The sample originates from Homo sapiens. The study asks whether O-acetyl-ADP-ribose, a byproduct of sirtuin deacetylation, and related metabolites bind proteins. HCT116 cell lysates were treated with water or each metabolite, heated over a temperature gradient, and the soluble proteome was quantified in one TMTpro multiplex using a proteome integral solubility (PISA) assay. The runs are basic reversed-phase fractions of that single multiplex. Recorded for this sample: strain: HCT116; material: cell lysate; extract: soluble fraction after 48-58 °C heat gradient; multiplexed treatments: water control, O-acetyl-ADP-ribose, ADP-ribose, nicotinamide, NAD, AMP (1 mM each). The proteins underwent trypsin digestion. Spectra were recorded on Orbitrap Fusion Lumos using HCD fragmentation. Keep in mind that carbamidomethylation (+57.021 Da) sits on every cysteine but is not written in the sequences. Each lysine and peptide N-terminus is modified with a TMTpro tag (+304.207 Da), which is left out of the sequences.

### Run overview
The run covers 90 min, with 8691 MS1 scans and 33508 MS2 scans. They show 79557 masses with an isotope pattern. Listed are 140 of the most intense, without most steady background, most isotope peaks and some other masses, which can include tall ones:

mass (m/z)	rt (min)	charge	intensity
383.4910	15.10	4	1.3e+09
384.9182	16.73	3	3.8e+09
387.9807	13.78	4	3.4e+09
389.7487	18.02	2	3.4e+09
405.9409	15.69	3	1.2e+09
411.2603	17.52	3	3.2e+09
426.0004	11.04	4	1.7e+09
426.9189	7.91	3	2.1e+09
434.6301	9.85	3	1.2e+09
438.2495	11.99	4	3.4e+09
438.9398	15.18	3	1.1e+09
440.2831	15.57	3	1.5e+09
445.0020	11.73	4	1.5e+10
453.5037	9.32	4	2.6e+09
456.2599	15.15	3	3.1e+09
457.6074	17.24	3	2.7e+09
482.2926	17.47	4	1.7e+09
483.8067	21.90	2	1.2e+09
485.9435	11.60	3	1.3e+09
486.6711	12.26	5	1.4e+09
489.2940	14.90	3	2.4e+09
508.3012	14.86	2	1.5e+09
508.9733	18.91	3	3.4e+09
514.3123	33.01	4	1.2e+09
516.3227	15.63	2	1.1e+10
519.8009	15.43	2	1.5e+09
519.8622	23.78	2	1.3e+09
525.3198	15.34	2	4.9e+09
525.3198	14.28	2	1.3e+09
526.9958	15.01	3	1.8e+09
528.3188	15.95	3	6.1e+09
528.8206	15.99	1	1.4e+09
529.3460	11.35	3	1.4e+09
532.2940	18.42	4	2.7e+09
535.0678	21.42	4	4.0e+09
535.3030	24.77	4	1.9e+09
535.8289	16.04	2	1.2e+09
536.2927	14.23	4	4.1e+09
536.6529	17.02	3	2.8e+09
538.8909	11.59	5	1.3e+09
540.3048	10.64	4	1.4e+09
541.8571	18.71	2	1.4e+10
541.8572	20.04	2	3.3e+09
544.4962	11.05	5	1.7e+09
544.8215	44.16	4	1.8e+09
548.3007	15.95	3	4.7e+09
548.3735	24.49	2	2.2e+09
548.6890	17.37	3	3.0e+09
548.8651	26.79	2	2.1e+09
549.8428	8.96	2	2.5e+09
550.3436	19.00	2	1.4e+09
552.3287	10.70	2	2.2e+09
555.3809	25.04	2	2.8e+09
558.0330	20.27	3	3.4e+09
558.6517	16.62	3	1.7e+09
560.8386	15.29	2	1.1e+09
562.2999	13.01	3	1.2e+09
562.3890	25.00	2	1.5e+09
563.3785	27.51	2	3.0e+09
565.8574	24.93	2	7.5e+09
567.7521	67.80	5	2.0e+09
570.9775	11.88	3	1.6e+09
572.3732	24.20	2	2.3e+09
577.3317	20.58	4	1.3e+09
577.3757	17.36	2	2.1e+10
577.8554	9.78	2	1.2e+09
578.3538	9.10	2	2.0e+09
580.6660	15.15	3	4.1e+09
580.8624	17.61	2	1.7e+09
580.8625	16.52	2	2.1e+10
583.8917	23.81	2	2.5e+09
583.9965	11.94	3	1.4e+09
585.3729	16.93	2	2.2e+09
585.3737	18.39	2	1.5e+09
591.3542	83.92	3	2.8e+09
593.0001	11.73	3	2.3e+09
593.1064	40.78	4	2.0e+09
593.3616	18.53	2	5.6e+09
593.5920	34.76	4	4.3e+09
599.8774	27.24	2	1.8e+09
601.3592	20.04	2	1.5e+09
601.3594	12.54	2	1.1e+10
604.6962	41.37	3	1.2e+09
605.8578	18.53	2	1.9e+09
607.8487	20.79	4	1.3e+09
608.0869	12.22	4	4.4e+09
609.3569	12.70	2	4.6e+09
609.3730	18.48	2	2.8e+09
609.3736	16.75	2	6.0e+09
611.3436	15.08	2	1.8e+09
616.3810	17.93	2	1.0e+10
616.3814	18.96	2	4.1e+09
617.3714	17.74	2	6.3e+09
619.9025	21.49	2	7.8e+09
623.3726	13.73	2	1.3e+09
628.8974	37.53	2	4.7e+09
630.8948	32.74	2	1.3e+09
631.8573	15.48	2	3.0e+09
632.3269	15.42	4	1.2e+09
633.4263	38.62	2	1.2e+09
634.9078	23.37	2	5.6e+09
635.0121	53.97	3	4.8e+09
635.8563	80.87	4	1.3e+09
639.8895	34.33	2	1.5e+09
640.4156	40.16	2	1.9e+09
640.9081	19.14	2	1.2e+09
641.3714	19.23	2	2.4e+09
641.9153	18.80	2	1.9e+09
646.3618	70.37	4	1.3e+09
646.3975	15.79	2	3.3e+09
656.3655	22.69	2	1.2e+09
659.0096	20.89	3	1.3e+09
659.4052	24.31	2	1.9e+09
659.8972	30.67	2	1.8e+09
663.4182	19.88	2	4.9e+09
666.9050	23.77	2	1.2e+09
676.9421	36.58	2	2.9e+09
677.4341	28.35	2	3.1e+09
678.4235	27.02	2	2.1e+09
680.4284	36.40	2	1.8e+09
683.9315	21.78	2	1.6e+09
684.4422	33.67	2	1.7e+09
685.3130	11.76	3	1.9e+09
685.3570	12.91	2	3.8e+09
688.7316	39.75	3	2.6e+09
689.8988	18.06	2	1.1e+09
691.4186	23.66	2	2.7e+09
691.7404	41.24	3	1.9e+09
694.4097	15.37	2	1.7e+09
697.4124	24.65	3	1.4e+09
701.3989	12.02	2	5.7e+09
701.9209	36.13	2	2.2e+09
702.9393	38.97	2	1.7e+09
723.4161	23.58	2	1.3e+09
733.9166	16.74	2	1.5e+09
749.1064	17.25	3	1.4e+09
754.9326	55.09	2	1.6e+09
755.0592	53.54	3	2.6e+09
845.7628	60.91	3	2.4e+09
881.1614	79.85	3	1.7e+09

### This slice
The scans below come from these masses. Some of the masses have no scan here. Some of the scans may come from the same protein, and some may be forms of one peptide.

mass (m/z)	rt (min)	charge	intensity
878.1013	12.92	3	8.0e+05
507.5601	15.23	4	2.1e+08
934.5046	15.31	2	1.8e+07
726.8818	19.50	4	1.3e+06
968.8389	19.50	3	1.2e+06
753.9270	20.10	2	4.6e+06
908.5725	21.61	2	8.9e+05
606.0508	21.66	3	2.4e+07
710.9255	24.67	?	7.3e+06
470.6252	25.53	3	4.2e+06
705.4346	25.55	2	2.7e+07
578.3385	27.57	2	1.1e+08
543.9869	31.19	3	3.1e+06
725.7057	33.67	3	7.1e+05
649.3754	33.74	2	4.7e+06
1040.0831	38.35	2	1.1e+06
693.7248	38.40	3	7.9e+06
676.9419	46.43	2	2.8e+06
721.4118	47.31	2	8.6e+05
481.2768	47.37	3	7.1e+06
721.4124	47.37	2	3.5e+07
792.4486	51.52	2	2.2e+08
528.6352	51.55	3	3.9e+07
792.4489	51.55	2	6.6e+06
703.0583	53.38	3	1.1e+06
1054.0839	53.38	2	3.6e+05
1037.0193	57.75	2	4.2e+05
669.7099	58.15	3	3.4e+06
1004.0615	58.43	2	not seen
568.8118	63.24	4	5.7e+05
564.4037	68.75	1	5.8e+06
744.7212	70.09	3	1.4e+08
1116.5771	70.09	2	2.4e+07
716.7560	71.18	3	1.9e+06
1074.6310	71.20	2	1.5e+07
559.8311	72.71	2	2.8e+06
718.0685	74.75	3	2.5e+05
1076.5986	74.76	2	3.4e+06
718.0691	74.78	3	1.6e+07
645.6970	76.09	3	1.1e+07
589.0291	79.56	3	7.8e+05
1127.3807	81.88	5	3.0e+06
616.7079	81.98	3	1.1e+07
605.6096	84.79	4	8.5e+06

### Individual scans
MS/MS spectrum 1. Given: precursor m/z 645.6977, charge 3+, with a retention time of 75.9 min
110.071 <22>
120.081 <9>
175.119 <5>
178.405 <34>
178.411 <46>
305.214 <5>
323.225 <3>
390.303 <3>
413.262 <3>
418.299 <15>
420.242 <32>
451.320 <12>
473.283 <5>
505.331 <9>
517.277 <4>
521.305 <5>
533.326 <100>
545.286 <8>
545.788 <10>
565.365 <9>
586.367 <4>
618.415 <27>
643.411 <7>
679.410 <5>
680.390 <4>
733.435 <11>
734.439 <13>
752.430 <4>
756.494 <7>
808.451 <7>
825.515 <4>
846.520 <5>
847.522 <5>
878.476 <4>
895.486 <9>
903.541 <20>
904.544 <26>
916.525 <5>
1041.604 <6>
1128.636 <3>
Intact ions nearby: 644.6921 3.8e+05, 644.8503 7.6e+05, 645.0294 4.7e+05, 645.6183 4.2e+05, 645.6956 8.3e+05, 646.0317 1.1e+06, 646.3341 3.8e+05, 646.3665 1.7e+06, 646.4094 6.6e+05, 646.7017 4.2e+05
Fragment matches: 175.119 -> y1 +R; 473.283 -> y4 +GLQ; 586.367 -> y5 +L; 733.435 -> y6 +F; 846.520 -> y7 +I; 903.541 -> y8 +G; 418.299 -> b1 +L; 565.365 -> b2 +F; 679.410 -> b3 +N; 808.451 -> b4 +E; 895.486 -> b5 +S; 545.286 -> b7++ +HG; 390.303 -> a1; 110.071 -> imm(H); 120.081 -> imm(F); 305.214 -> cleaved tag; 545.788 -> b7++ isotope
Peptide call: LFNESHGIFLGLQR
Probability correct: 99%
From: Nuclear pore complex protein Nup85 (NUP85, Q9BW27)

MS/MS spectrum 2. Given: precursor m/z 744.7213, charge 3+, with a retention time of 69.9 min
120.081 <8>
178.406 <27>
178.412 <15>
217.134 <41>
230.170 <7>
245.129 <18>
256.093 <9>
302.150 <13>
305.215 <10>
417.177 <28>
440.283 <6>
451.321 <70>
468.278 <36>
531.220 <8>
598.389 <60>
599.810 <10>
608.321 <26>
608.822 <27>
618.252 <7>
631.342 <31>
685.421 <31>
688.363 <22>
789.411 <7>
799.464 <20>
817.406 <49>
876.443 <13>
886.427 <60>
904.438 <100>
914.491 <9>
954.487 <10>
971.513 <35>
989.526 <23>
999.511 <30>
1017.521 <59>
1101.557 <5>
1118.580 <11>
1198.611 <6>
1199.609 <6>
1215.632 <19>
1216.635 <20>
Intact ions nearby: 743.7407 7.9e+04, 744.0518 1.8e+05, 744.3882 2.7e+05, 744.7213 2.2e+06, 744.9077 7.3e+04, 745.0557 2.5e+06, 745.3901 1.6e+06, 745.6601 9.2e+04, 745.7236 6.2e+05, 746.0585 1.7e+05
Fragment matches: 451.321 -> y1 +K; 598.389 -> y2 +F; 685.421 -> y3 +S; 799.464 -> y4 +N; 914.491 -> y5 +D; 971.513 -> y6 +G; 1118.580 -> y7 +F; 1215.632 -> y8 +P; 608.321 -> y8++; 468.278 -> b1 +Y; 631.342 -> b2 +Y; 688.363 -> b3 +G; 817.406 -> b4 +E; 904.438 -> b5 +S; 1017.521 -> b6 +L; 954.487 -> y6-NH3; 1101.557 -> y7-NH3; 1198.611 -> y8-NH3; 599.810 -> y8-NH3++; 886.427 -> b5-H2O; 999.511 -> b6-H2O; 440.283 -> a1; 789.411 -> a4; 876.443 -> a5; 989.526 -> a6; 217.134 -> internal-PF-CO; 245.129 -> internal-PF; 302.150 -> internal-PFG; 417.177 -> internal-PFGD; 531.220 -> internal-PFGDN; 618.252 -> internal-PFGDNS; 120.081 -> imm(F); 305.215 -> cleaved tag; 608.822 -> y8++ isotope; 1199.609 -> y8-NH3 isotope; 1216.635 -> y8 isotope
Peptide call: YYGESLPFGDNSFK
Probability correct: 99%
From: Lysosomal Pro-X carboxypeptidase (PRCP, P42785)

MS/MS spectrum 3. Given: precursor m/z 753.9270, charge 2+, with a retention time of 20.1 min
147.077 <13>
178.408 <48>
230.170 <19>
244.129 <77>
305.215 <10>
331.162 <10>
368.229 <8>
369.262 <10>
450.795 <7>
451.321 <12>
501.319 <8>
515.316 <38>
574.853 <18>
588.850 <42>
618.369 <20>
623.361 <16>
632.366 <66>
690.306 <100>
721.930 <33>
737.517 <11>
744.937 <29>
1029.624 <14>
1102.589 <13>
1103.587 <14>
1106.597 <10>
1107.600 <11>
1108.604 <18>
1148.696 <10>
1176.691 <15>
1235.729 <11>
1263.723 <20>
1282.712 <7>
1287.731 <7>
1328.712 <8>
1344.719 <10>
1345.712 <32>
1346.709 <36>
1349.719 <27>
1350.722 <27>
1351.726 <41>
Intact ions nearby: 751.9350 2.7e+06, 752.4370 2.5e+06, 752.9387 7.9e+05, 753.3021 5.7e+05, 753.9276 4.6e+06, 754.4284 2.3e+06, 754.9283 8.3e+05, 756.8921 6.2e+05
Fragment matches: 147.077 -> y1 +Q; 244.129 -> y2 +P; 331.162 -> y3 +S; 737.517 -> b1 +K; 1029.624 -> b3 +YE; 1176.691 -> b4 +F; 588.850 -> b4++; 1263.723 -> b5 +S; 632.366 -> b5++; 623.361 -> b5-H2O++; 1148.696 -> a4; 1235.729 -> a5; 305.215 -> cleaved tag
Peptide call: KYEFSPQ
Probability correct: 98%
From: CREB-binding protein (CREBBP, Q92793)

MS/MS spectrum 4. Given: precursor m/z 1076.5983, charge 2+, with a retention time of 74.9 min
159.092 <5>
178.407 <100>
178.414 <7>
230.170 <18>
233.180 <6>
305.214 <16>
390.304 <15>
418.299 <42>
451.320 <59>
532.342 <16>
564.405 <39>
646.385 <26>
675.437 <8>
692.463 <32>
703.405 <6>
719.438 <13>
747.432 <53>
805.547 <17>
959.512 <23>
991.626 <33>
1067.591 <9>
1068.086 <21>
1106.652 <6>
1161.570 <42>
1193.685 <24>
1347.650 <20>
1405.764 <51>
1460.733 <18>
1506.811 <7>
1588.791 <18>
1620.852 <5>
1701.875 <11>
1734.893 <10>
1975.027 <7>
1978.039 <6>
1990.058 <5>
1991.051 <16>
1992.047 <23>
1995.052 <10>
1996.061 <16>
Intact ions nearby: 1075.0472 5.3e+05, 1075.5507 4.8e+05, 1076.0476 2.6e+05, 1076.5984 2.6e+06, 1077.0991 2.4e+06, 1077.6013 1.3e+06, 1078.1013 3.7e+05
Fragment matches: 451.320 -> y1 +K; 564.405 -> y2 +L; 692.463 -> y3 +Q; 805.547 -> y4 +L; 991.626 -> y5 +W; 1106.652 -> y6 +D; 1193.685 -> y7 +S; 1405.764 -> y9 +PD; 1506.811 -> y10 +T; 1620.852 -> y11 +N; 1734.893 -> y12 +N; 418.299 -> b1 +L; 532.342 -> b2 +N; 646.385 -> b3 +N; 747.432 -> b4 +T; 959.512 -> b6 +PD; 1161.570 -> b8 +SD; 1347.650 -> b9 +W; 1460.733 -> b10 +L; 1588.791 -> b11 +Q; 1701.875 -> b12 +L; 675.437 -> y3-NH3; 390.304 -> a1; 719.438 -> a4; 1067.591 -> p-H2O++; 1068.086 -> p-NH3++; 159.092 -> imm(W); 305.214 -> cleaved tag
Peptide call: LNNTPDSDWLQLK
Probability correct: 99%
From: Zinc transporter ZIP10 (SLC39A10, Q9ULF5)

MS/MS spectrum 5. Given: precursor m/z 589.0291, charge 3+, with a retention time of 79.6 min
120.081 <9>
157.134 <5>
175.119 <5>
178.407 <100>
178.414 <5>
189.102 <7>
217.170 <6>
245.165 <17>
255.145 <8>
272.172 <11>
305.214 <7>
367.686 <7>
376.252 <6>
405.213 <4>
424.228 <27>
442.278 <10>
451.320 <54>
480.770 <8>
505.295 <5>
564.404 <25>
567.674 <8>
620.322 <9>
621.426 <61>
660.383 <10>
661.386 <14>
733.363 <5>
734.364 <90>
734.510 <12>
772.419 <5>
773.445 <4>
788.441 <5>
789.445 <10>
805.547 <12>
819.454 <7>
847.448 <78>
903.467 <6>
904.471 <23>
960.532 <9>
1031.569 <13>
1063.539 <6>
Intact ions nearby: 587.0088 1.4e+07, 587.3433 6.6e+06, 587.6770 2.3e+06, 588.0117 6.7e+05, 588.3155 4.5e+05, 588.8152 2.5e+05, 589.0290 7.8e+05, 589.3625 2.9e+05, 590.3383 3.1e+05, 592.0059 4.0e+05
Fragment matches: 451.320 -> y1 +K; 564.404 -> y2 +L; 621.426 -> y3 +G; 734.510 -> y4 +L; 805.547 -> y5 +A; 376.252 -> b1 +A; 505.295 -> b2 +E; 620.322 -> b3 +D; 734.364 -> b4 +N; 847.448 -> b5 +L; 960.532 -> b6 +L; 1031.569 -> b7 +A; 819.454 -> a5; 305.214 -> cleaved tag
Peptide call: AEDNLLALGLK
Probability correct: 99%
From: GON-4-like protein (GON4L, Q3T8J9) (or a close relative)

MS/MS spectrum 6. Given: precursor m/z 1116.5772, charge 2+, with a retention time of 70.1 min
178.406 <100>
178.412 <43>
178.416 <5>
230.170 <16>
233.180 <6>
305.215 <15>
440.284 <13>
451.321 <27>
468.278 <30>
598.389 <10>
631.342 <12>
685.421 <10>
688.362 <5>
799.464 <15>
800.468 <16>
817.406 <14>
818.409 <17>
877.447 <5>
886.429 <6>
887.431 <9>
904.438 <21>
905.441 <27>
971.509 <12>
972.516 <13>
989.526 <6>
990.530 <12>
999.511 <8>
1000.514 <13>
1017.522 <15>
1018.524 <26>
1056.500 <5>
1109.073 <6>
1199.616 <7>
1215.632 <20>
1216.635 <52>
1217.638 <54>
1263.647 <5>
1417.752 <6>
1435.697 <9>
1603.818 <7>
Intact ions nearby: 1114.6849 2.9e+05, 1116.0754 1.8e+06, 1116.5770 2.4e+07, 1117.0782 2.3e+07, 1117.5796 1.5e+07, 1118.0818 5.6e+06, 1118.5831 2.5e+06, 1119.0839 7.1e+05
Same neutral mass as scan 2, in a different charge state and at about the same time. Recurring here: that scan's b5, b6, y1, y2, y3, y4, y6 and y8.
Fragment matches: 451.321 -> y1 +K; 598.389 -> y2 +F; 685.421 -> y3 +S; 799.464 -> y4 +N; 971.509 -> y6 +GD; 1215.632 -> y8 +PF; 468.278 -> b1 +Y; 631.342 -> b2 +Y; 688.362 -> b3 +G; 817.406 -> b4 +E; 904.438 -> b5 +S; 1017.522 -> b6 +L; 886.429 -> b5-H2O; 999.511 -> b6-H2O; 440.284 -> a1; 989.526 -> a6; 305.215 -> cleaved tag; 800.468 -> y4 isotope; 972.516 -> y6 isotope
Peptide call: YYGESLPFGDNSFK
Probability correct: 99%
From: Lysosomal Pro-X carboxypeptidase (PRCP, P42785)

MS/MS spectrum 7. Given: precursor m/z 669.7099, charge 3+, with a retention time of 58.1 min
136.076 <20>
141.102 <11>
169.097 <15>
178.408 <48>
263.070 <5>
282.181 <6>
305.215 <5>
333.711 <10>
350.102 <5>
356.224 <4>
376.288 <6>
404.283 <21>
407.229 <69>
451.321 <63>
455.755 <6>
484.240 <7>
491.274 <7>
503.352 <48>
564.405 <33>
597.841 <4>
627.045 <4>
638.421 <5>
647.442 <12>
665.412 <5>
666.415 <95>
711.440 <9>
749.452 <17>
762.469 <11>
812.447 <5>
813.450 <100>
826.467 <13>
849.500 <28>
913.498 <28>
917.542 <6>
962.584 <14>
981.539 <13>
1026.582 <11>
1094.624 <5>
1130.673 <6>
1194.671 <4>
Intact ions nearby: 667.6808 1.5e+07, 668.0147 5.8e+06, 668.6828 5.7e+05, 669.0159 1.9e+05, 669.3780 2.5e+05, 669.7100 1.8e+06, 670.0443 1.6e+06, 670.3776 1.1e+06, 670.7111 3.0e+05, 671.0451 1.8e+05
Fragment matches: 451.321 -> y1 +K; 564.405 -> y2 +L; 711.440 -> y3 +M(ox); 356.224 -> y3++; 826.467 -> y4 +D; 913.498 -> y5 +S; 1026.582 -> y6 +L; 1194.671 -> y8 +PA; 597.841 -> y8++; 404.283 -> b1 +V; 503.352 -> b2 +V; 666.415 -> b3 +Y; 813.450 -> b4 +M(ox); 981.539 -> b6 +PA; 1094.624 -> b7 +L; 647.442 -> y3-CH4SO; 762.469 -> y4-CH4SO; 849.500 -> y5-CH4SO; 962.584 -> y6-CH4SO; 1130.673 -> y8-CH4SO; 749.452 -> b4-CH4SO; 917.542 -> b6-CH4SO; 376.288 -> a1; 638.421 -> a3; 141.102 -> internal-PA-CO; 169.097 -> internal-PA; 263.070 -> internal-DM(ox); 282.181 -> internal-PAL; 350.102 -> internal-SDM(ox); 484.240 -> internal-PALSD; 136.076 -> imm(Y); 305.215 -> cleaved tag
Peptide call: VVYM(ox)PALSDM(ox)LK
Probability correct: 99%
From: F-box/LRR-repeat protein 18 (FBXL18, Q96ME1)

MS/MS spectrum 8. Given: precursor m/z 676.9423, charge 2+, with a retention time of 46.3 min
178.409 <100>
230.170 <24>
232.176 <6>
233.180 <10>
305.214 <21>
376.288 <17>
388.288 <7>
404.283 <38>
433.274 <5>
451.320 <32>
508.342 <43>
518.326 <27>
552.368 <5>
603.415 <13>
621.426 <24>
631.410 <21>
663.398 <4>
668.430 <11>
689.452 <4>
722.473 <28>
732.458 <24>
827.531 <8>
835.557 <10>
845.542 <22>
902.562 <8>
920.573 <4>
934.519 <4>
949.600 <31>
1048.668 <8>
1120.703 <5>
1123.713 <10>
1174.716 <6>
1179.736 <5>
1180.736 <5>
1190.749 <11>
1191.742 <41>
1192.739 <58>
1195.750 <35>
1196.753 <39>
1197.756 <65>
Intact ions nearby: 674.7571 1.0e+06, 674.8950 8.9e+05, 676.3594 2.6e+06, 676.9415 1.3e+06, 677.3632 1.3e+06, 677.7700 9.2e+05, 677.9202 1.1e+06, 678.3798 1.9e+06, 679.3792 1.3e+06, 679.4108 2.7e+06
Fragment matches: 451.320 -> y1 +K; 508.342 -> y2 +G; 621.426 -> y3 +L; 722.473 -> y4 +T; 835.557 -> y5 +I; 949.600 -> y6 +N; 404.283 -> b1 +V; 518.326 -> b2 +N; 631.410 -> b3 +I; 732.458 -> b4 +T; 845.542 -> b5 +L; 902.562 -> b6 +G; 827.531 -> b5-H2O; 376.288 -> a1; 603.415 -> a3; 668.430 -> p-NH3++; 305.214 -> cleaved tag
Peptide call: VNITLGK
Probability correct: 99%
From: Zinc finger C3HC-type protein 1 (ZC3HC1, Q86WB0)

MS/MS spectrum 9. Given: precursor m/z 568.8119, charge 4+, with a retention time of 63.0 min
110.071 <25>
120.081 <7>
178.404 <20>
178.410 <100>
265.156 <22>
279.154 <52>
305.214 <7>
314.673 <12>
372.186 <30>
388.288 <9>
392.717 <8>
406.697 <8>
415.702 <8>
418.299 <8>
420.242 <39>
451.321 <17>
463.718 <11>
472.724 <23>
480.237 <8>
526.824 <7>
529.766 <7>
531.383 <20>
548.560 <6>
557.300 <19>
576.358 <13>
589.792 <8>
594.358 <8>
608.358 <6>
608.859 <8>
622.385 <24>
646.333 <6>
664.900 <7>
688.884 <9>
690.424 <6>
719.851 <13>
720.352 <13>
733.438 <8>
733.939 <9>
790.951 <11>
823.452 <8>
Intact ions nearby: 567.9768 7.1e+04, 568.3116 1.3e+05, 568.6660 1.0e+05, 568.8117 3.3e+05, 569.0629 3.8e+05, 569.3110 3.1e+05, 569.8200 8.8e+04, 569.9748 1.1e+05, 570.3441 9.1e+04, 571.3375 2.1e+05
Fragment matches: none made
Peptide call: unidentified

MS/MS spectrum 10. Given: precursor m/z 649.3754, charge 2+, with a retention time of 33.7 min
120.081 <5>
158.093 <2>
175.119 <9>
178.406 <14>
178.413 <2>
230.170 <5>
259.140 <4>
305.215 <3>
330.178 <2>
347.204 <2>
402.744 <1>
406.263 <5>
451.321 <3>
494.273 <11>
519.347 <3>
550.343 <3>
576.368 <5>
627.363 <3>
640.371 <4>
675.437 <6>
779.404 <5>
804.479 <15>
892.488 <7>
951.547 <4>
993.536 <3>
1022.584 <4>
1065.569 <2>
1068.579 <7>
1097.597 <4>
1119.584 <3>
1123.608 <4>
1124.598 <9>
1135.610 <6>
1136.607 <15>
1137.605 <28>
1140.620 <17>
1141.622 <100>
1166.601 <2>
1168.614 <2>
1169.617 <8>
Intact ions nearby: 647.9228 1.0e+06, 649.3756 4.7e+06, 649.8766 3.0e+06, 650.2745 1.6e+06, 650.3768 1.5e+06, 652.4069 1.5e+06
Fragment matches: 175.119 -> y1 +R; 347.204 -> y3 +AT; 494.273 -> y4 +F; 779.404 -> y7 +GVE; 892.488 -> y8 +I; 406.263 -> b1 +T; 519.347 -> b2 +I; 576.368 -> b3 +G; 675.437 -> b4 +V; 804.479 -> b5 +E; 951.547 -> b6 +F; 1022.584 -> b7 +A; 158.093 -> y1-NH3; 259.140 -> y2-NH3; 330.178 -> y3-NH3; 640.371 -> p-H2O++; 120.081 -> imm(F); 305.215 -> cleaved tag
Peptide call: TIGVEFATR
Probability correct: 99%
From: Ras-related protein Rab-11B (RAB11B, Q15907) (or a close relative)

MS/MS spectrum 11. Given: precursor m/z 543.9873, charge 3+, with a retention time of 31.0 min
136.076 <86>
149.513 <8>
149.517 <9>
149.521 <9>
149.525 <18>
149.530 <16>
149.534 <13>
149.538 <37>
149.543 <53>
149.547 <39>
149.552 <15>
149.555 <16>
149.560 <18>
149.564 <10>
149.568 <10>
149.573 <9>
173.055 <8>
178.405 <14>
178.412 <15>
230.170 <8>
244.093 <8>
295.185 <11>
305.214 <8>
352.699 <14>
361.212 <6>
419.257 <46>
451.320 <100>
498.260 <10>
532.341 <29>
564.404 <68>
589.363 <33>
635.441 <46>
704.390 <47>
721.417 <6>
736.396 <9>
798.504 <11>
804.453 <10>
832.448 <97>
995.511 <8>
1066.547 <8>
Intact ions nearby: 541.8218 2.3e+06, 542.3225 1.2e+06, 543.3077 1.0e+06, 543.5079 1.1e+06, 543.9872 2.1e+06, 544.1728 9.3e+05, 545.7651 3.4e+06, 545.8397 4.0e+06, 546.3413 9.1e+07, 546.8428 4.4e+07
Fragment matches: 451.320 -> y1 +K; 564.404 -> y2 +L; 635.441 -> y3 +A; 798.504 -> y4 +Y; 419.257 -> b1 +N; 532.341 -> b2 +L; 589.363 -> b3 +G; 704.390 -> b4 +D; 832.448 -> b5 +Q; 995.511 -> b6 +Y; 1066.547 -> b7 +A; 804.453 -> a5; 173.055 -> internal-GD; 244.093 -> internal-DQ; 136.076 -> imm(Y); 305.214 -> cleaved tag
Peptide call: NLGDQYALK
Probability correct: 99%
From: Dolichyl-diphosphooligosaccharide--protein glycosyltransferase subunit 1 (RPN1, P04843)

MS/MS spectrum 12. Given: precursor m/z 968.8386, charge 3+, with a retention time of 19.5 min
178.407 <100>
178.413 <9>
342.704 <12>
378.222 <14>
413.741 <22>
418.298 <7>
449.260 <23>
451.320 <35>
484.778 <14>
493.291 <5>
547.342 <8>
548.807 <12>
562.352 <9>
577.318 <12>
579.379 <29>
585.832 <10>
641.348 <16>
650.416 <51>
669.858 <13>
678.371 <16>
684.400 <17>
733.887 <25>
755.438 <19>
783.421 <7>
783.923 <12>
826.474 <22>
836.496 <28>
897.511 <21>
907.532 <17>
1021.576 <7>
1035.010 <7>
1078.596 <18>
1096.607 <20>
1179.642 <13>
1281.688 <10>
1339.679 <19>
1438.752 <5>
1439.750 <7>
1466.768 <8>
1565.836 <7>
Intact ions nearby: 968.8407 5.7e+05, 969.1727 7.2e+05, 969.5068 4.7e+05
Fragment matches: 451.320 -> y1 +K; 579.379 -> y2 +Q; 650.416 -> y3 +A; 836.496 -> y4 +W; 907.532 -> y5 +A; 1021.576 -> y6 +N; 1078.596 -> y7 +G; 1179.642 -> y8 +T; 1339.679 -> y9 +C; 1438.752 -> y10 +V; 418.298 -> b1 +I; 547.342 -> b2 +E; 684.400 -> b3 +H; 342.704 -> b3++; 755.438 -> b4 +A; 378.222 -> b4++; 826.474 -> b5 +A; 413.741 -> b5++; 897.511 -> b6 +A; 449.260 -> b6++; 484.778 -> b7++ +A; 1096.607 -> b8 +Q; 548.807 -> b8++; 577.318 -> b9++ +G; 1281.688 -> b10 +Q; 641.348 -> b10++; 669.858 -> b11++ +G; 1466.768 -> b12 +Q; 733.887 -> b12++; 1565.836 -> b13 +V; 783.421 -> b13++; 1035.010 -> b18++; 562.352 -> y2-NH3; 783.923 -> b13++ isotope; 1439.750 -> y10 isotope
Peptide call: IEHAAAAQGQGQVCTGNAWAQK
Probability correct: 99%
From: Inactive tyrosine-protein kinase PRAG1 (PRAG1, Q86YV5)

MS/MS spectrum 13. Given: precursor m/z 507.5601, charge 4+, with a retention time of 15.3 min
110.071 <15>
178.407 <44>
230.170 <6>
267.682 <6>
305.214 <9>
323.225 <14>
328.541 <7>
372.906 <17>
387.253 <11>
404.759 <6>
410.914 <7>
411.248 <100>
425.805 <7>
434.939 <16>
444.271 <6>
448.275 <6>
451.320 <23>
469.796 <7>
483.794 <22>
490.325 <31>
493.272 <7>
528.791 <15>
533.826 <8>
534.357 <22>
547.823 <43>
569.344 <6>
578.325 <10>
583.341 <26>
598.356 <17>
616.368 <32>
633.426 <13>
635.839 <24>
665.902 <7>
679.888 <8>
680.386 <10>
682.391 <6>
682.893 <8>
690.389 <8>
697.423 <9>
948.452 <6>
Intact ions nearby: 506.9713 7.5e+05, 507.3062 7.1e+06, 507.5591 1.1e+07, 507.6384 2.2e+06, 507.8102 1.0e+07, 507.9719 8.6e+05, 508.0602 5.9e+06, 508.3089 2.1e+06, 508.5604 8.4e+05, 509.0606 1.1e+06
Fragment matches: 451.320 -> y1 +K; 598.356 -> y2 +M(ox); 697.423 -> y3 +V; 425.805 -> b2++ +KI; 490.325 -> b3++ +E; 372.906 -> b4+++ +H; 616.368 -> b5++ +D; 411.248 -> b5+++; 665.902 -> b6++ +V; 444.271 -> b6+++; 534.357 -> y2-CH4SO; 633.426 -> y3-CH4SO; 110.071 -> imm(H); 305.214 -> cleaved tag
Peptide call: KIEHDVVM(ox)K
Probability correct: 99%
From: Leydig cell tumor 10 kDa protein homolog (C19orf53, Q9UNZ5)

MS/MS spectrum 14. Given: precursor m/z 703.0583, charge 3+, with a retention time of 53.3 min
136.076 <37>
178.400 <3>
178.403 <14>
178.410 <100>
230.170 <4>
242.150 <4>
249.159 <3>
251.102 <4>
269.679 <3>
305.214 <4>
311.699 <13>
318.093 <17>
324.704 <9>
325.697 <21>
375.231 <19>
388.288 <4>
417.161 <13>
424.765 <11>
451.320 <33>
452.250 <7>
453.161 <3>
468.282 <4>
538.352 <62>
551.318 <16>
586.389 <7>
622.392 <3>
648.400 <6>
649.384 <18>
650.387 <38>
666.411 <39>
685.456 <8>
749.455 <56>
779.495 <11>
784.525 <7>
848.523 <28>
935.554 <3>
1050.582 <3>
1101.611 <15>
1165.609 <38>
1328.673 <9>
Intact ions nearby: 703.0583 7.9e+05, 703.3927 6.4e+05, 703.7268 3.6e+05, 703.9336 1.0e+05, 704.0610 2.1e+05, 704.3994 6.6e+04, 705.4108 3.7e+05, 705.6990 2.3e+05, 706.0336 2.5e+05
Fragment matches: 451.320 -> y1 +K; 538.352 -> y2 +S; 269.679 -> y2++; 666.411 -> y3 +Q; 779.495 -> y4 +L; 452.250 -> b1 +M(ox); 551.318 -> b2 +V; 650.387 -> b3 +V; 749.455 -> b4 +V; 848.523 -> b5 +V; 935.554 -> b6 +S; 1050.582 -> b7 +D; 1165.609 -> b8 +D; 1328.673 -> b9 +Y; 648.400 -> y3-H2O; 649.384 -> y3-NH3; 324.704 -> y3-H2O++; 586.389 -> b3-CH4SO; 685.456 -> b4-CH4SO; 784.525 -> b5-CH4SO; 1101.611 -> b8-CH4SO; 622.392 -> a3; 242.150 -> internal-LQ; 318.093 -> internal-SDD; 417.161 -> internal-VSDD; 136.076 -> imm(Y); 305.214 -> cleaved tag
Peptide call: M(ox)VVVVSDDYLQSK
Probability correct: 99%
From: Myeloid differentiation primary response protein MyD88 (MYD88, Q99836)

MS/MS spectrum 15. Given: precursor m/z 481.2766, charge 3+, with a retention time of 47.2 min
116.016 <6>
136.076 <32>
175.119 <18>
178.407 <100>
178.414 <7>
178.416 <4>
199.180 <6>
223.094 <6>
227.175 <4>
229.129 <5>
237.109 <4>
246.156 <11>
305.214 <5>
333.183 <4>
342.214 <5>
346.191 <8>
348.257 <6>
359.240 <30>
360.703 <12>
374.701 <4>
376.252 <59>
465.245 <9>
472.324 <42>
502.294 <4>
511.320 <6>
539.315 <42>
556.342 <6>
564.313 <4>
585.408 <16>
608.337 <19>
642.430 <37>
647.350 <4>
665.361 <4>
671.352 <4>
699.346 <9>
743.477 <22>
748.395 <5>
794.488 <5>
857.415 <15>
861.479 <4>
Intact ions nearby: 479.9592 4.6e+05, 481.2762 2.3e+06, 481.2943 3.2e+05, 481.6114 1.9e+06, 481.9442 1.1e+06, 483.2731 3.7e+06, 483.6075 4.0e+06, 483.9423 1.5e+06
Fragment matches: 175.119 -> y1 +R; 246.156 -> y2 +A; 359.240 -> y3 +L; 472.324 -> y4 +L; 585.408 -> y5 +L; 642.430 -> y6 +G; 743.477 -> y7 +T; 376.252 -> b1 +A; 539.315 -> b2 +Y; 699.346 -> b3 +C; 857.415 -> b5 +TG; 229.129 -> y2-NH3; 342.214 -> y3-NH3; 348.257 -> a1; 511.320 -> a2; 671.352 -> a3; 199.180 -> internal-LL-CO; 227.175 -> internal-LL; 136.076 -> imm(Y); 305.214 -> cleaved tag
Peptide call: AYCTGLLLAR
Probability correct: 99%
From: Large ribosomal subunit protein uL18 (RPL5, P46777)

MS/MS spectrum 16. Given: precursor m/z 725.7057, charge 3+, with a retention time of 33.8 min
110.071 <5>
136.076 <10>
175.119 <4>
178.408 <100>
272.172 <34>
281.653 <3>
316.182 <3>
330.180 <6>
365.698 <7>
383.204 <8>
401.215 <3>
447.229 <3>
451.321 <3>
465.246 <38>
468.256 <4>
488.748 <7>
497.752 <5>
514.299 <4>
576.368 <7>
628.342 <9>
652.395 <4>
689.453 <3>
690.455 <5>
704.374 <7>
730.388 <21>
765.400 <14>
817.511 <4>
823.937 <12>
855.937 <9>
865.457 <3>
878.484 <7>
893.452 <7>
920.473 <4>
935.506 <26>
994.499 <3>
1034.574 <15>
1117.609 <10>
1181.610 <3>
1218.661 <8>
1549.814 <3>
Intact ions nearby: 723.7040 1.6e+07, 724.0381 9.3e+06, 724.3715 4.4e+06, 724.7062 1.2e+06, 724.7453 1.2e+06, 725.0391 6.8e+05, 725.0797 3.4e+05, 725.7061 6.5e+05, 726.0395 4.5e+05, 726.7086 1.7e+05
Fragment matches: 175.119 -> y1 +R; 272.172 -> y2 +P; 401.215 -> y3 +E; 514.299 -> y4 +L; 628.342 -> y5 +N; 765.400 -> y6 +H; 383.204 -> y6++; 878.484 -> y7 +L; 935.506 -> y8 +G; 468.256 -> y8++; 1034.574 -> y9 +V; 1181.610 -> y10 +M(ox); 855.937 -> y15++; 465.246 -> b1 +C; 730.388 -> b4 +PPA; 893.452 -> b5 +Y; 994.499 -> b6 +T; 1117.609 -> y10-CH4SO; 1218.661 -> y11-CH4SO; 1549.814 -> y14-CH4SO; 823.937 -> y15-CH4SO++; 865.457 -> a5; 704.374 -> p-CH4SO+++; 110.071 -> imm(H); 136.076 -> imm(Y)
Peptide call: CPPAYTM(ox)VGLHNLEPR
Probability correct: 99%
From: Inactive tyrosine-protein kinase PRAG1 (PRAG1, Q86YV5)

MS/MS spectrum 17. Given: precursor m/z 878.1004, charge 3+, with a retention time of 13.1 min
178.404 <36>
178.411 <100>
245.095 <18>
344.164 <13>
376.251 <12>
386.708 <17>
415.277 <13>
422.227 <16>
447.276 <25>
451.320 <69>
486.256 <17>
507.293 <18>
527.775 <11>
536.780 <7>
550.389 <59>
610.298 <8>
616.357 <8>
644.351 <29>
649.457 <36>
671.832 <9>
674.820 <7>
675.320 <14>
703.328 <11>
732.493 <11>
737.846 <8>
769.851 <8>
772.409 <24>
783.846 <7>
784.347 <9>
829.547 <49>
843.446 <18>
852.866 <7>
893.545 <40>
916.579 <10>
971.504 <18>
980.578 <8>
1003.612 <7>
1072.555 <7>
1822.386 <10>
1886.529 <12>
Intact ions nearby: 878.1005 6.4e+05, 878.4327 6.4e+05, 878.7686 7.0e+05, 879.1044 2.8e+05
Fragment matches: 451.320 -> y1 +K; 550.389 -> y2 +V; 649.457 -> y3 +V; 893.545 -> y5 +PM(ox); 447.276 -> y5++; 980.578 -> y6 +S; 376.251 -> b1 +A; 507.293 -> b2 +M; 644.351 -> b3 +H; 772.409 -> b4 +Q; 386.708 -> b4++; 843.446 -> b5 +A; 422.227 -> b5++; 971.504 -> b6 +Q; 486.256 -> b6++; 1072.555 -> b7 +T; 536.780 -> b7++; 610.298 -> b8++ +M(ox); 674.820 -> b9++ +E; 703.328 -> b10++ +G; 732.493 -> y4-CH4SO; 829.547 -> y5-CH4SO; 415.277 -> y5-CH4SO++; 916.579 -> y6-CH4SO; 1003.612 -> y7-CH4SO; 527.775 -> b7-H2O++; 616.357 -> a3; 245.095 -> internal-PM(ox); 344.164 -> internal-PM(ox)V
Peptide call: AMHQAQTM(ox)EGCSSPM(ox)VVK
Probability correct: 99%
From: CUGBP Elav-like family member 1 (CELF1, Q92879)

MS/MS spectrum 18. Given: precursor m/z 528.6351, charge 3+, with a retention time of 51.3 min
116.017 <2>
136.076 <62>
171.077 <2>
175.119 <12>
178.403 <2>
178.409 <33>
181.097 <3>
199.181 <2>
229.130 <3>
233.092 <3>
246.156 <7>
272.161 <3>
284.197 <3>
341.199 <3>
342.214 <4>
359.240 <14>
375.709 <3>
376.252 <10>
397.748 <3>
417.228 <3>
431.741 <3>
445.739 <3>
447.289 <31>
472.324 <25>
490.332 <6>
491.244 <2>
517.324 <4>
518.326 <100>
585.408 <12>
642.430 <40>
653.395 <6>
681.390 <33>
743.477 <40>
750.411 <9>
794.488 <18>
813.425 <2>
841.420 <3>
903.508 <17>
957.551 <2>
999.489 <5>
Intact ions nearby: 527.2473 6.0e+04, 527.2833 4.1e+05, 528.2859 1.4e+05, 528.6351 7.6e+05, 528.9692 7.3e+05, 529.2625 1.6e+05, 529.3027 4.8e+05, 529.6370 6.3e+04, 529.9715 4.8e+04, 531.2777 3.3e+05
Compared with scan 15, the neutral mass is about 142.08 Da heavier. Recurring here: scan 15's b1, y1, y2, y3, y4, y5, y6 and y7. Moved by the same mass: scan 15's b2 to 681.390 (b4 here), b3 to 841.420 (b5 here), b5 to 999.489 (b7 here).
Fragment matches: 175.119 -> y1 +R; 246.156 -> y2 +A; 359.240 -> y3 +L; 472.324 -> y4 +L; 585.408 -> y5 +L; 642.430 -> y6 +G; 743.477 -> y7 +T; 903.508 -> y8 +C; 376.252 -> b1 +A; 447.289 -> b2 +A; 518.326 -> b3 +A; 681.390 -> b4 +Y; 841.420 -> b5 +C; 999.489 -> b7 +TG; 229.130 -> y2-NH3; 342.214 -> y3-NH3; 490.332 -> a3; 653.395 -> a4; 813.425 -> a5; 272.161 -> internal-TGL; 284.197 -> internal-GLL; 136.076 -> imm(Y)
Peptide call: AAAYCTGLLLAR
Probability correct: 99%
From: Large ribosomal subunit protein uL18 (RPL5, P46777)

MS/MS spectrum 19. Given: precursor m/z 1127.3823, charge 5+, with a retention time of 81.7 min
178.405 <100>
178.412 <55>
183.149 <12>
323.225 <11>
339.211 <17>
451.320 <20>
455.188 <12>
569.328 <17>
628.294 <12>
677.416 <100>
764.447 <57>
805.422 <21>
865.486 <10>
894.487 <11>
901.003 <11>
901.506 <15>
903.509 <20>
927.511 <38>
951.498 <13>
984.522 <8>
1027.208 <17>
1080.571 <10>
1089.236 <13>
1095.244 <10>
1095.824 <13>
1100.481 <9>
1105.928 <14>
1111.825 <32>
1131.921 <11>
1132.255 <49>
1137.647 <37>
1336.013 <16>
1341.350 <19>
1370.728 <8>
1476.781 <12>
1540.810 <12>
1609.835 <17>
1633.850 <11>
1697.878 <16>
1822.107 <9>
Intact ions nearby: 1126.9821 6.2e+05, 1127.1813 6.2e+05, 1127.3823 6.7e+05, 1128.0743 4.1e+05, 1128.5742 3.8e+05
Fragment matches: none made
Peptide call: not identified

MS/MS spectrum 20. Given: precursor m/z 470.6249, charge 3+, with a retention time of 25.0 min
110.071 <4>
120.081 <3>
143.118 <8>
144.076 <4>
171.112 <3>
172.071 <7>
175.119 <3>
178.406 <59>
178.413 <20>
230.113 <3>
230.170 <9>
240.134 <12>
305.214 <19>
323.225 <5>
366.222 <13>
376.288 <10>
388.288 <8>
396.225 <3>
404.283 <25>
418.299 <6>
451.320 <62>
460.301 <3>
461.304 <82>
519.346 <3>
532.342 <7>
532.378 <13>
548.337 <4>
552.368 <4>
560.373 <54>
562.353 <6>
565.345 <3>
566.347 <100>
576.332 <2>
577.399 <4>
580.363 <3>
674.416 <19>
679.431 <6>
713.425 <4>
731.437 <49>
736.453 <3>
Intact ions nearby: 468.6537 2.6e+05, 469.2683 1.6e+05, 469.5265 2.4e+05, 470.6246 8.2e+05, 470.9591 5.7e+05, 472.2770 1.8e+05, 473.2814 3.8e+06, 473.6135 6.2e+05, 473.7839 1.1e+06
Fragment matches: 451.320 -> y1 +K; 566.347 -> y2 +D; 679.431 -> y3 +L; 736.453 -> y4 +G; 404.283 -> b1 +V; 461.304 -> b2 +G; 560.373 -> b3 +V; 674.416 -> b4 +N; 731.437 -> b5 +G; 548.337 -> y2-H2O; 713.425 -> b5-H2O; 376.288 -> a1; 532.378 -> a3; 143.118 -> internal-GL-CO; 144.076 -> internal-NG-CO; 171.112 -> internal-GL; 172.071 -> internal-NG; 305.214 -> cleaved tag
Peptide call: VGVNGLDK
Probability correct: 99%
From: Osteoclast-stimulating factor 1 (OSTF1, Q92882)

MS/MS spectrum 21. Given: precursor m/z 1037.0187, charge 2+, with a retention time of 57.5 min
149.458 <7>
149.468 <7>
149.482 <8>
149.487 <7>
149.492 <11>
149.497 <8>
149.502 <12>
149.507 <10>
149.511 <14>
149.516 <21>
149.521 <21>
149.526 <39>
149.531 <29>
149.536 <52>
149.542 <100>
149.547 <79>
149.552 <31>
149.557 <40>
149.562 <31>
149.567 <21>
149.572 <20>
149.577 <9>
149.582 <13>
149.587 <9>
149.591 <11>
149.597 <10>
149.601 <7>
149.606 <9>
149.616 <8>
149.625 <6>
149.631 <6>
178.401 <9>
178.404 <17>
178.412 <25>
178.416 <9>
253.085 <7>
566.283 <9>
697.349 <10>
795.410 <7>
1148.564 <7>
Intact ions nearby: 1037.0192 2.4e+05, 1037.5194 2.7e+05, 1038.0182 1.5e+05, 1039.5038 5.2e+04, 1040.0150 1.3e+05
Fragment matches: 253.085 -> y2 +SM(ox); 1148.564 -> b7; 566.283 -> b7-NH3++; 795.410 -> b11-NH3++
Peptide call: VHYENNSPFLTITSM(ox)
Probability correct: 55%
From: Dolichyl-diphosphooligosaccharide--protein glycosyltransferase subunit 1 (RPN1, P04843), if the peptide is right

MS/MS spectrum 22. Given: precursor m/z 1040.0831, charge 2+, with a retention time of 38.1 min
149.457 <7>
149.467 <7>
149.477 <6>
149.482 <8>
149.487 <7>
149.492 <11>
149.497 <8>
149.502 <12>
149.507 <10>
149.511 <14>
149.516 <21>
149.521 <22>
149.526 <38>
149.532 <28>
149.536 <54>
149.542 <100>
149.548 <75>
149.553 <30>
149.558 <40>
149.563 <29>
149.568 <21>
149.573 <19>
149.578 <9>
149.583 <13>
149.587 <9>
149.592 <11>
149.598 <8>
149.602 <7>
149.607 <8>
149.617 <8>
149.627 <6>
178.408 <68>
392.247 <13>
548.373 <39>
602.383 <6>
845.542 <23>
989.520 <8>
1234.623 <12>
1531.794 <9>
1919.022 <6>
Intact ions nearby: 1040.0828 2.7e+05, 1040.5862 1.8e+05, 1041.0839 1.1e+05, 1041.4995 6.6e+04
Fragment matches: 548.373 -> y2 +PK; 845.542 -> y5 +PSL; 392.247 -> b1 +S; 602.383 -> b3 +PL; 989.520 -> b7; 1234.623 -> b10 +SSA; 1531.794 -> b13 +PSL
Peptide call: SPLSQGDSSAPSLPK
Probability correct: 90%
From: CREB-binding protein (CREBBP, Q92793)

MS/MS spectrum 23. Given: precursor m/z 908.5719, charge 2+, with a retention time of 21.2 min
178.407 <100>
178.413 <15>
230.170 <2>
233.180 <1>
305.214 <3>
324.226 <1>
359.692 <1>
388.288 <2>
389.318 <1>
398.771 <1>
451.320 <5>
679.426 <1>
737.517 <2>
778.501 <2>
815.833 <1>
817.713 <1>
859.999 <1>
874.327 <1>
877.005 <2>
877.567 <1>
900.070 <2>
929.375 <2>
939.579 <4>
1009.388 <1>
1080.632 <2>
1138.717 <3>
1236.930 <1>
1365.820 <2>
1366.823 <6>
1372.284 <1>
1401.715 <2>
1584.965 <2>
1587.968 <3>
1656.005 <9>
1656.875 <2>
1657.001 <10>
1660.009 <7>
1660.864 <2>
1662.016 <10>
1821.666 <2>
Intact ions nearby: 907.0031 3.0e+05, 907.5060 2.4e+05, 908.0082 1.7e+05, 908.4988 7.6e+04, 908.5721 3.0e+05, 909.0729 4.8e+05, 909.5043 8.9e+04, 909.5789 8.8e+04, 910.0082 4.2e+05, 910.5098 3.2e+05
Fragment matches: 451.320 -> y1 +K; 679.426 -> y3 +LD; 778.501 -> y4 +V; 877.567 -> y5 +V; 737.517 -> b1 +K; 939.579 -> b3 +SD; 1365.820 -> b7; 900.070 -> p-NH3++; 305.214 -> cleaved tag
Peptide call: KSDVVLDK
Probability correct: 90%
From: UPF0235 protein C15orf40 (C15orf40, Q8WUR7)

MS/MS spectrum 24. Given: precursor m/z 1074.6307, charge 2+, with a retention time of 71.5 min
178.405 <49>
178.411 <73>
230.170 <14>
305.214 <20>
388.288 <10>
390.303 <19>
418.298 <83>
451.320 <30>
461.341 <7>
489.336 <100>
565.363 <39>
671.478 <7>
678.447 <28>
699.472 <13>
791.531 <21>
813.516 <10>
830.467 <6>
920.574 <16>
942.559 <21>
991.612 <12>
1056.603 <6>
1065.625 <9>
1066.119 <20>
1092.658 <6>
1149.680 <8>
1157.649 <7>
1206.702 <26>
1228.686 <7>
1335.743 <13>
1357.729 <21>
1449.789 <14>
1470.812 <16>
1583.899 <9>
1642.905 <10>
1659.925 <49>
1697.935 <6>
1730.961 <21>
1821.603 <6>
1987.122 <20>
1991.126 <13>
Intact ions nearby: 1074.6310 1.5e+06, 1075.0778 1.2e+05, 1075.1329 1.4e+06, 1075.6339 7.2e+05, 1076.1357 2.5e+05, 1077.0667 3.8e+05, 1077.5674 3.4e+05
Fragment matches: 451.320 -> y1 +K; 565.363 -> y2 +N; 678.447 -> y3 +L; 791.531 -> y4 +L; 920.574 -> y5 +E; 991.612 -> y6 +A; 1092.658 -> y7 +T; 1149.680 -> y8 +G; 1206.702 -> y9 +G; 1335.743 -> y10 +E; 1449.789 -> y11 +N; 1659.925 -> y13 +PL; 830.467 -> y13++; 1730.961 -> y14 +A; 418.298 -> b1 +L; 489.336 -> b2 +A; 699.472 -> b4 +PL; 813.516 -> b5 +N; 942.559 -> b6 +E; 1056.603 -> b8 +GG; 1157.649 -> b9 +T; 1228.686 -> b10 +A; 1357.729 -> b11 +E; 1470.812 -> b12 +L; 1583.899 -> b13 +L; 1697.935 -> b14 +N; 1642.905 -> y13-NH3; 390.303 -> a1; 461.341 -> a2; 671.478 -> a4; 1065.625 -> p-H2O++; 1066.119 -> p-NH3++; 305.214 -> cleaved tag
Peptide call: LAPLNEGGTAELLNK
Probability correct: 99%
From: Leucine zipper transcription factor-like protein 1 (LZTFL1, Q9NQ48)

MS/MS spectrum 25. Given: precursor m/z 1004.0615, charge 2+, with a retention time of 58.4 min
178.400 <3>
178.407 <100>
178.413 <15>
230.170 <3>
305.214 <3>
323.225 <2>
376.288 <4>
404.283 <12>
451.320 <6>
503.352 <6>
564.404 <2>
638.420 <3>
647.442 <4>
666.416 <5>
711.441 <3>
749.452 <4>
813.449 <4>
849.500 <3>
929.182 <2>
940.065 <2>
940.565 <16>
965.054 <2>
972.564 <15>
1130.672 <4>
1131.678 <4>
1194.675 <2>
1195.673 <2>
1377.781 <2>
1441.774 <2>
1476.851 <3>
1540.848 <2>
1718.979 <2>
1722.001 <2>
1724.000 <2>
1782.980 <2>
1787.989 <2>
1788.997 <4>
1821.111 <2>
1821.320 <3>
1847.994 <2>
Same neutral mass as scan 7, in a different charge state and at about the same time. Shared peaks include that scan's b1, b2, b3, b4, y1, y2, y3 and y8.
Fragment matches: 451.320 -> y1 +K; 564.404 -> y2 +L; 711.441 -> y3 +M(ox); 1194.675 -> y8; 404.283 -> b1 +V; 503.352 -> b2 +V; 666.416 -> b3 +Y; 813.449 -> b4 +M(ox); 647.442 -> y3-CH4SO; 849.500 -> y5-CH4SO; 1130.672 -> y8-CH4SO; 749.452 -> b4-CH4SO; 376.288 -> a1; 638.420 -> a3; 305.214 -> cleaved tag; 1131.678 -> y8-CH4SO isotope; 1195.673 -> y8 isotope
Peptide call: VVYM(ox)PALSDM(ox)LK
Probability correct: 99%
From: F-box/LRR-repeat protein 18 (FBXL18, Q96ME1)

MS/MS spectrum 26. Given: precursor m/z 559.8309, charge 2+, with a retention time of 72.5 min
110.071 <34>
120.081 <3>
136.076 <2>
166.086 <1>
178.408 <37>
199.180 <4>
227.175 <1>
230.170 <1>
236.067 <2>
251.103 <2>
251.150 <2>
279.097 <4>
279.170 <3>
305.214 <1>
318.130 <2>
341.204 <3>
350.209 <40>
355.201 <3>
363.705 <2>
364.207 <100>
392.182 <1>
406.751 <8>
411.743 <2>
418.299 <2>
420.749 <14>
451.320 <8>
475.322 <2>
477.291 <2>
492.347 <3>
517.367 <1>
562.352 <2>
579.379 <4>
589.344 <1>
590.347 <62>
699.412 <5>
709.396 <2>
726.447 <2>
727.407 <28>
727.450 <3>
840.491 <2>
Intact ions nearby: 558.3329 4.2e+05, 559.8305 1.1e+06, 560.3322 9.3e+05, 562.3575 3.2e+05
Fragment matches: none made
Peptide call: unassigned

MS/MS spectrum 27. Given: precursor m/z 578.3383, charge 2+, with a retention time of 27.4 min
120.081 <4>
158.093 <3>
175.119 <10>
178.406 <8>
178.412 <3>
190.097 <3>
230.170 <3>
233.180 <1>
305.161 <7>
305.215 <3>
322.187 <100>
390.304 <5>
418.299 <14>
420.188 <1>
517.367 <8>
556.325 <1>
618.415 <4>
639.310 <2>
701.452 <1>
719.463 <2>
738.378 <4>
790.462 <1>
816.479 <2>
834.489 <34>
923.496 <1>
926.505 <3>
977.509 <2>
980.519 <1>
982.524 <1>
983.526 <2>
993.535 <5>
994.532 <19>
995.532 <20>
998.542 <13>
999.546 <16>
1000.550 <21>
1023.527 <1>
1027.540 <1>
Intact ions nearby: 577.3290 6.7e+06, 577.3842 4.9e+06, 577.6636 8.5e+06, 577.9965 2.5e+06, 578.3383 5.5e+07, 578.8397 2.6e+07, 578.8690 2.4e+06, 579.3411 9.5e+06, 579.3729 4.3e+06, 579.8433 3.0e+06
Fragment matches: 175.119 -> y1 +R; 322.187 -> y2 +F; 639.310 -> y5 +TTD; 738.378 -> y6 +V; 418.299 -> b1 +I; 517.367 -> b2 +V; 618.415 -> b3 +T; 719.463 -> b4 +T; 834.489 -> b5 +D; 158.093 -> y1-NH3; 305.161 -> y2-NH3; 420.188 -> y3-NH3; 701.452 -> b4-H2O; 816.479 -> b5-H2O; 390.304 -> a1; 120.081 -> imm(F); 305.215 -> cleaved tag
Peptide call: IVTTDFR
Probability correct: 99%
From: Lysosomal Pro-X carboxypeptidase (PRCP, P42785)

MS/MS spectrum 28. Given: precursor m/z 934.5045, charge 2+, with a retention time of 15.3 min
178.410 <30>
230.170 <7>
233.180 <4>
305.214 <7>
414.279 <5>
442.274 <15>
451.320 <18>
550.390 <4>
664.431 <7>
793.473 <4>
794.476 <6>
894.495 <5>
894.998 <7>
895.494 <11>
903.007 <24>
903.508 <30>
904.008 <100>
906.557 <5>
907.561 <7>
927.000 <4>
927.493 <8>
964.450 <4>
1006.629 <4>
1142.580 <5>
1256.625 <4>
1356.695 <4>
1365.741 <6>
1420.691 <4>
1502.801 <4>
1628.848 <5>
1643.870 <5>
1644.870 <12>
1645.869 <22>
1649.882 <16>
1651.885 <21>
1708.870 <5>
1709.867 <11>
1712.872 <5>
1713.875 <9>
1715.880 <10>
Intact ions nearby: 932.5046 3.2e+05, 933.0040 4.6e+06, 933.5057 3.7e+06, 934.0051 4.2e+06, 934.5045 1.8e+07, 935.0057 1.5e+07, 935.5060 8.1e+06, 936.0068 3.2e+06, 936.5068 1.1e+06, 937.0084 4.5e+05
Fragment matches: 451.320 -> y1 +K; 550.390 -> y2 +V; 664.431 -> y3 +N; 793.473 -> y4 +E; 906.557 -> y5 +L; 442.274 -> b1 +H; 414.279 -> a1; 305.214 -> cleaved tag
Peptide call: HCNM(ox)VLENVK
Probability correct: 90%
From: Small nuclear ribonucleoprotein Sm D2 (SNRPD2, P62316)

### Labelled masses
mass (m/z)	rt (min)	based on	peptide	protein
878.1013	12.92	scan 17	AMHQAQTM(ox)EGCSSPM(ox)VVK	CELF1
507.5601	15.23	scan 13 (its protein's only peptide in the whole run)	KIEHDVVM(ox)K	C19orf53 (rests on one peptide)
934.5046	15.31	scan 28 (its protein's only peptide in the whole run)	HCNM(ox)VLENVK	SNRPD2 (rests on one peptide)
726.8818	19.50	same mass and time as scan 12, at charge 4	IEHAAAAQGQGQVCTGNAWAQK	PRAG1
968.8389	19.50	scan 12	IEHAAAAQGQGQVCTGNAWAQK	PRAG1
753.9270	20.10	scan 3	KYEFSPQ	CREBBP
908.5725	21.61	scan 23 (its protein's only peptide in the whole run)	KSDVVLDK	C15orf40 (rests on one peptide)
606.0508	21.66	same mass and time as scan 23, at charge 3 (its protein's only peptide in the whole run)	KSDVVLDK	C15orf40 (rests on one peptide)
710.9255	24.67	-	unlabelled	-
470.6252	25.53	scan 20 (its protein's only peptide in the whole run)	VGVNGLDK	OSTF1 (rests on one peptide)
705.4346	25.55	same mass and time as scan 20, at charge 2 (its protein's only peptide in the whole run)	VGVNGLDK	OSTF1 (rests on one peptide)
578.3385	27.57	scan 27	IVTTDFR	PRCP
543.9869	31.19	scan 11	NLGDQYALK	RPN1
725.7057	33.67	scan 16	CPPAYTM(ox)VGLHNLEPR	PRAG1
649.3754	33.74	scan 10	TIGVEFATR	RAB11B (or a close relative)
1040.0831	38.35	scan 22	SPLSQGDSSAPSLPK	CREBBP
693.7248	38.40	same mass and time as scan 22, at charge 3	SPLSQGDSSAPSLPK	CREBBP
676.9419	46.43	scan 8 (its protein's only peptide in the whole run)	VNITLGK	ZC3HC1 (rests on one peptide)
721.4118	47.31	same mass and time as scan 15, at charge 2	AYCTGLLLAR	RPL5
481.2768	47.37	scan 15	AYCTGLLLAR	RPL5
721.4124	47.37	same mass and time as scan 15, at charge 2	AYCTGLLLAR	RPL5
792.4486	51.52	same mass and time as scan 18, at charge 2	AAAYCTGLLLAR	RPL5
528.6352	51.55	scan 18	AAAYCTGLLLAR	RPL5
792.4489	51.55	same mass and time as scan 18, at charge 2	AAAYCTGLLLAR	RPL5
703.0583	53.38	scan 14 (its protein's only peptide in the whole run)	M(ox)VVVVSDDYLQSK	MYD88 (rests on one peptide)
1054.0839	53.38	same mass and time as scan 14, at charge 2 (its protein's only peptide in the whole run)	M(ox)VVVVSDDYLQSK	MYD88 (rests on one peptide)
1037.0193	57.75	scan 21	VHYENNSPFLTITSM(ox) (uncertain)	RPN1, if the peptide is right
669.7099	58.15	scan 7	VVYM(ox)PALSDM(ox)LK	FBXL18
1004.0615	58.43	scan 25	VVYM(ox)PALSDM(ox)LK	FBXL18
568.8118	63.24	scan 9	unlabelled	-
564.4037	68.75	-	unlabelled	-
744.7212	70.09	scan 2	YYGESLPFGDNSFK	PRCP
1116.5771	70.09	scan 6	YYGESLPFGDNSFK	PRCP
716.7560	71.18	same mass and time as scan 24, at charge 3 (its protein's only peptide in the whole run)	LAPLNEGGTAELLNK	LZTFL1 (rests on one peptide)
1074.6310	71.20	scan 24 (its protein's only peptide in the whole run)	LAPLNEGGTAELLNK	LZTFL1 (rests on one peptide)
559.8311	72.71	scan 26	unlabelled	-
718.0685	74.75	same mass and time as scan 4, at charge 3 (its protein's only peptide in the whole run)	LNNTPDSDWLQLK	SLC39A10 (rests on one peptide)
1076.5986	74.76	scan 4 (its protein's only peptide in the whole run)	LNNTPDSDWLQLK	SLC39A10 (rests on one peptide)
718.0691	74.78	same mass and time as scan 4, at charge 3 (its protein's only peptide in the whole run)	LNNTPDSDWLQLK	SLC39A10 (rests on one peptide)
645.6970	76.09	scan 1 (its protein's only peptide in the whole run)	LFNESHGIFLGLQR	NUP85 (rests on one peptide)
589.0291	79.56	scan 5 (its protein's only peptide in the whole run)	AEDNLLALGLK	GON4L (or a close relative) (rests on one peptide)
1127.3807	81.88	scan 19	unlabelled	-
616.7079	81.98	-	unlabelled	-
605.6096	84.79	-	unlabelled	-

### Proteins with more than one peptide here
- Scans 2, 6 and 27: 2 peptides of Lysosomal Pro-X carboxypeptidase (PRCP, P42785). These scans cover residues 124-137 and 221-227 of its 496 residues.
- Scans 3 and 22: 2 peptides of CREB-binding protein (CREBBP, Q92793). These scans cover residues 121-135 and 1203-1209 of its 2442 residues.
- Scans 12 and 16: 2 peptides of Inactive tyrosine-protein kinase PRAG1 (PRAG1, Q86YV5). These scans cover residues 155-170 and 433-454 of its 1406 residues.
- Scans 15 and 18: 2 peptides of Large ribosomal subunit protein uL18 (RPL5, P46777). These scans cover residues 96-107 of its 297 residues.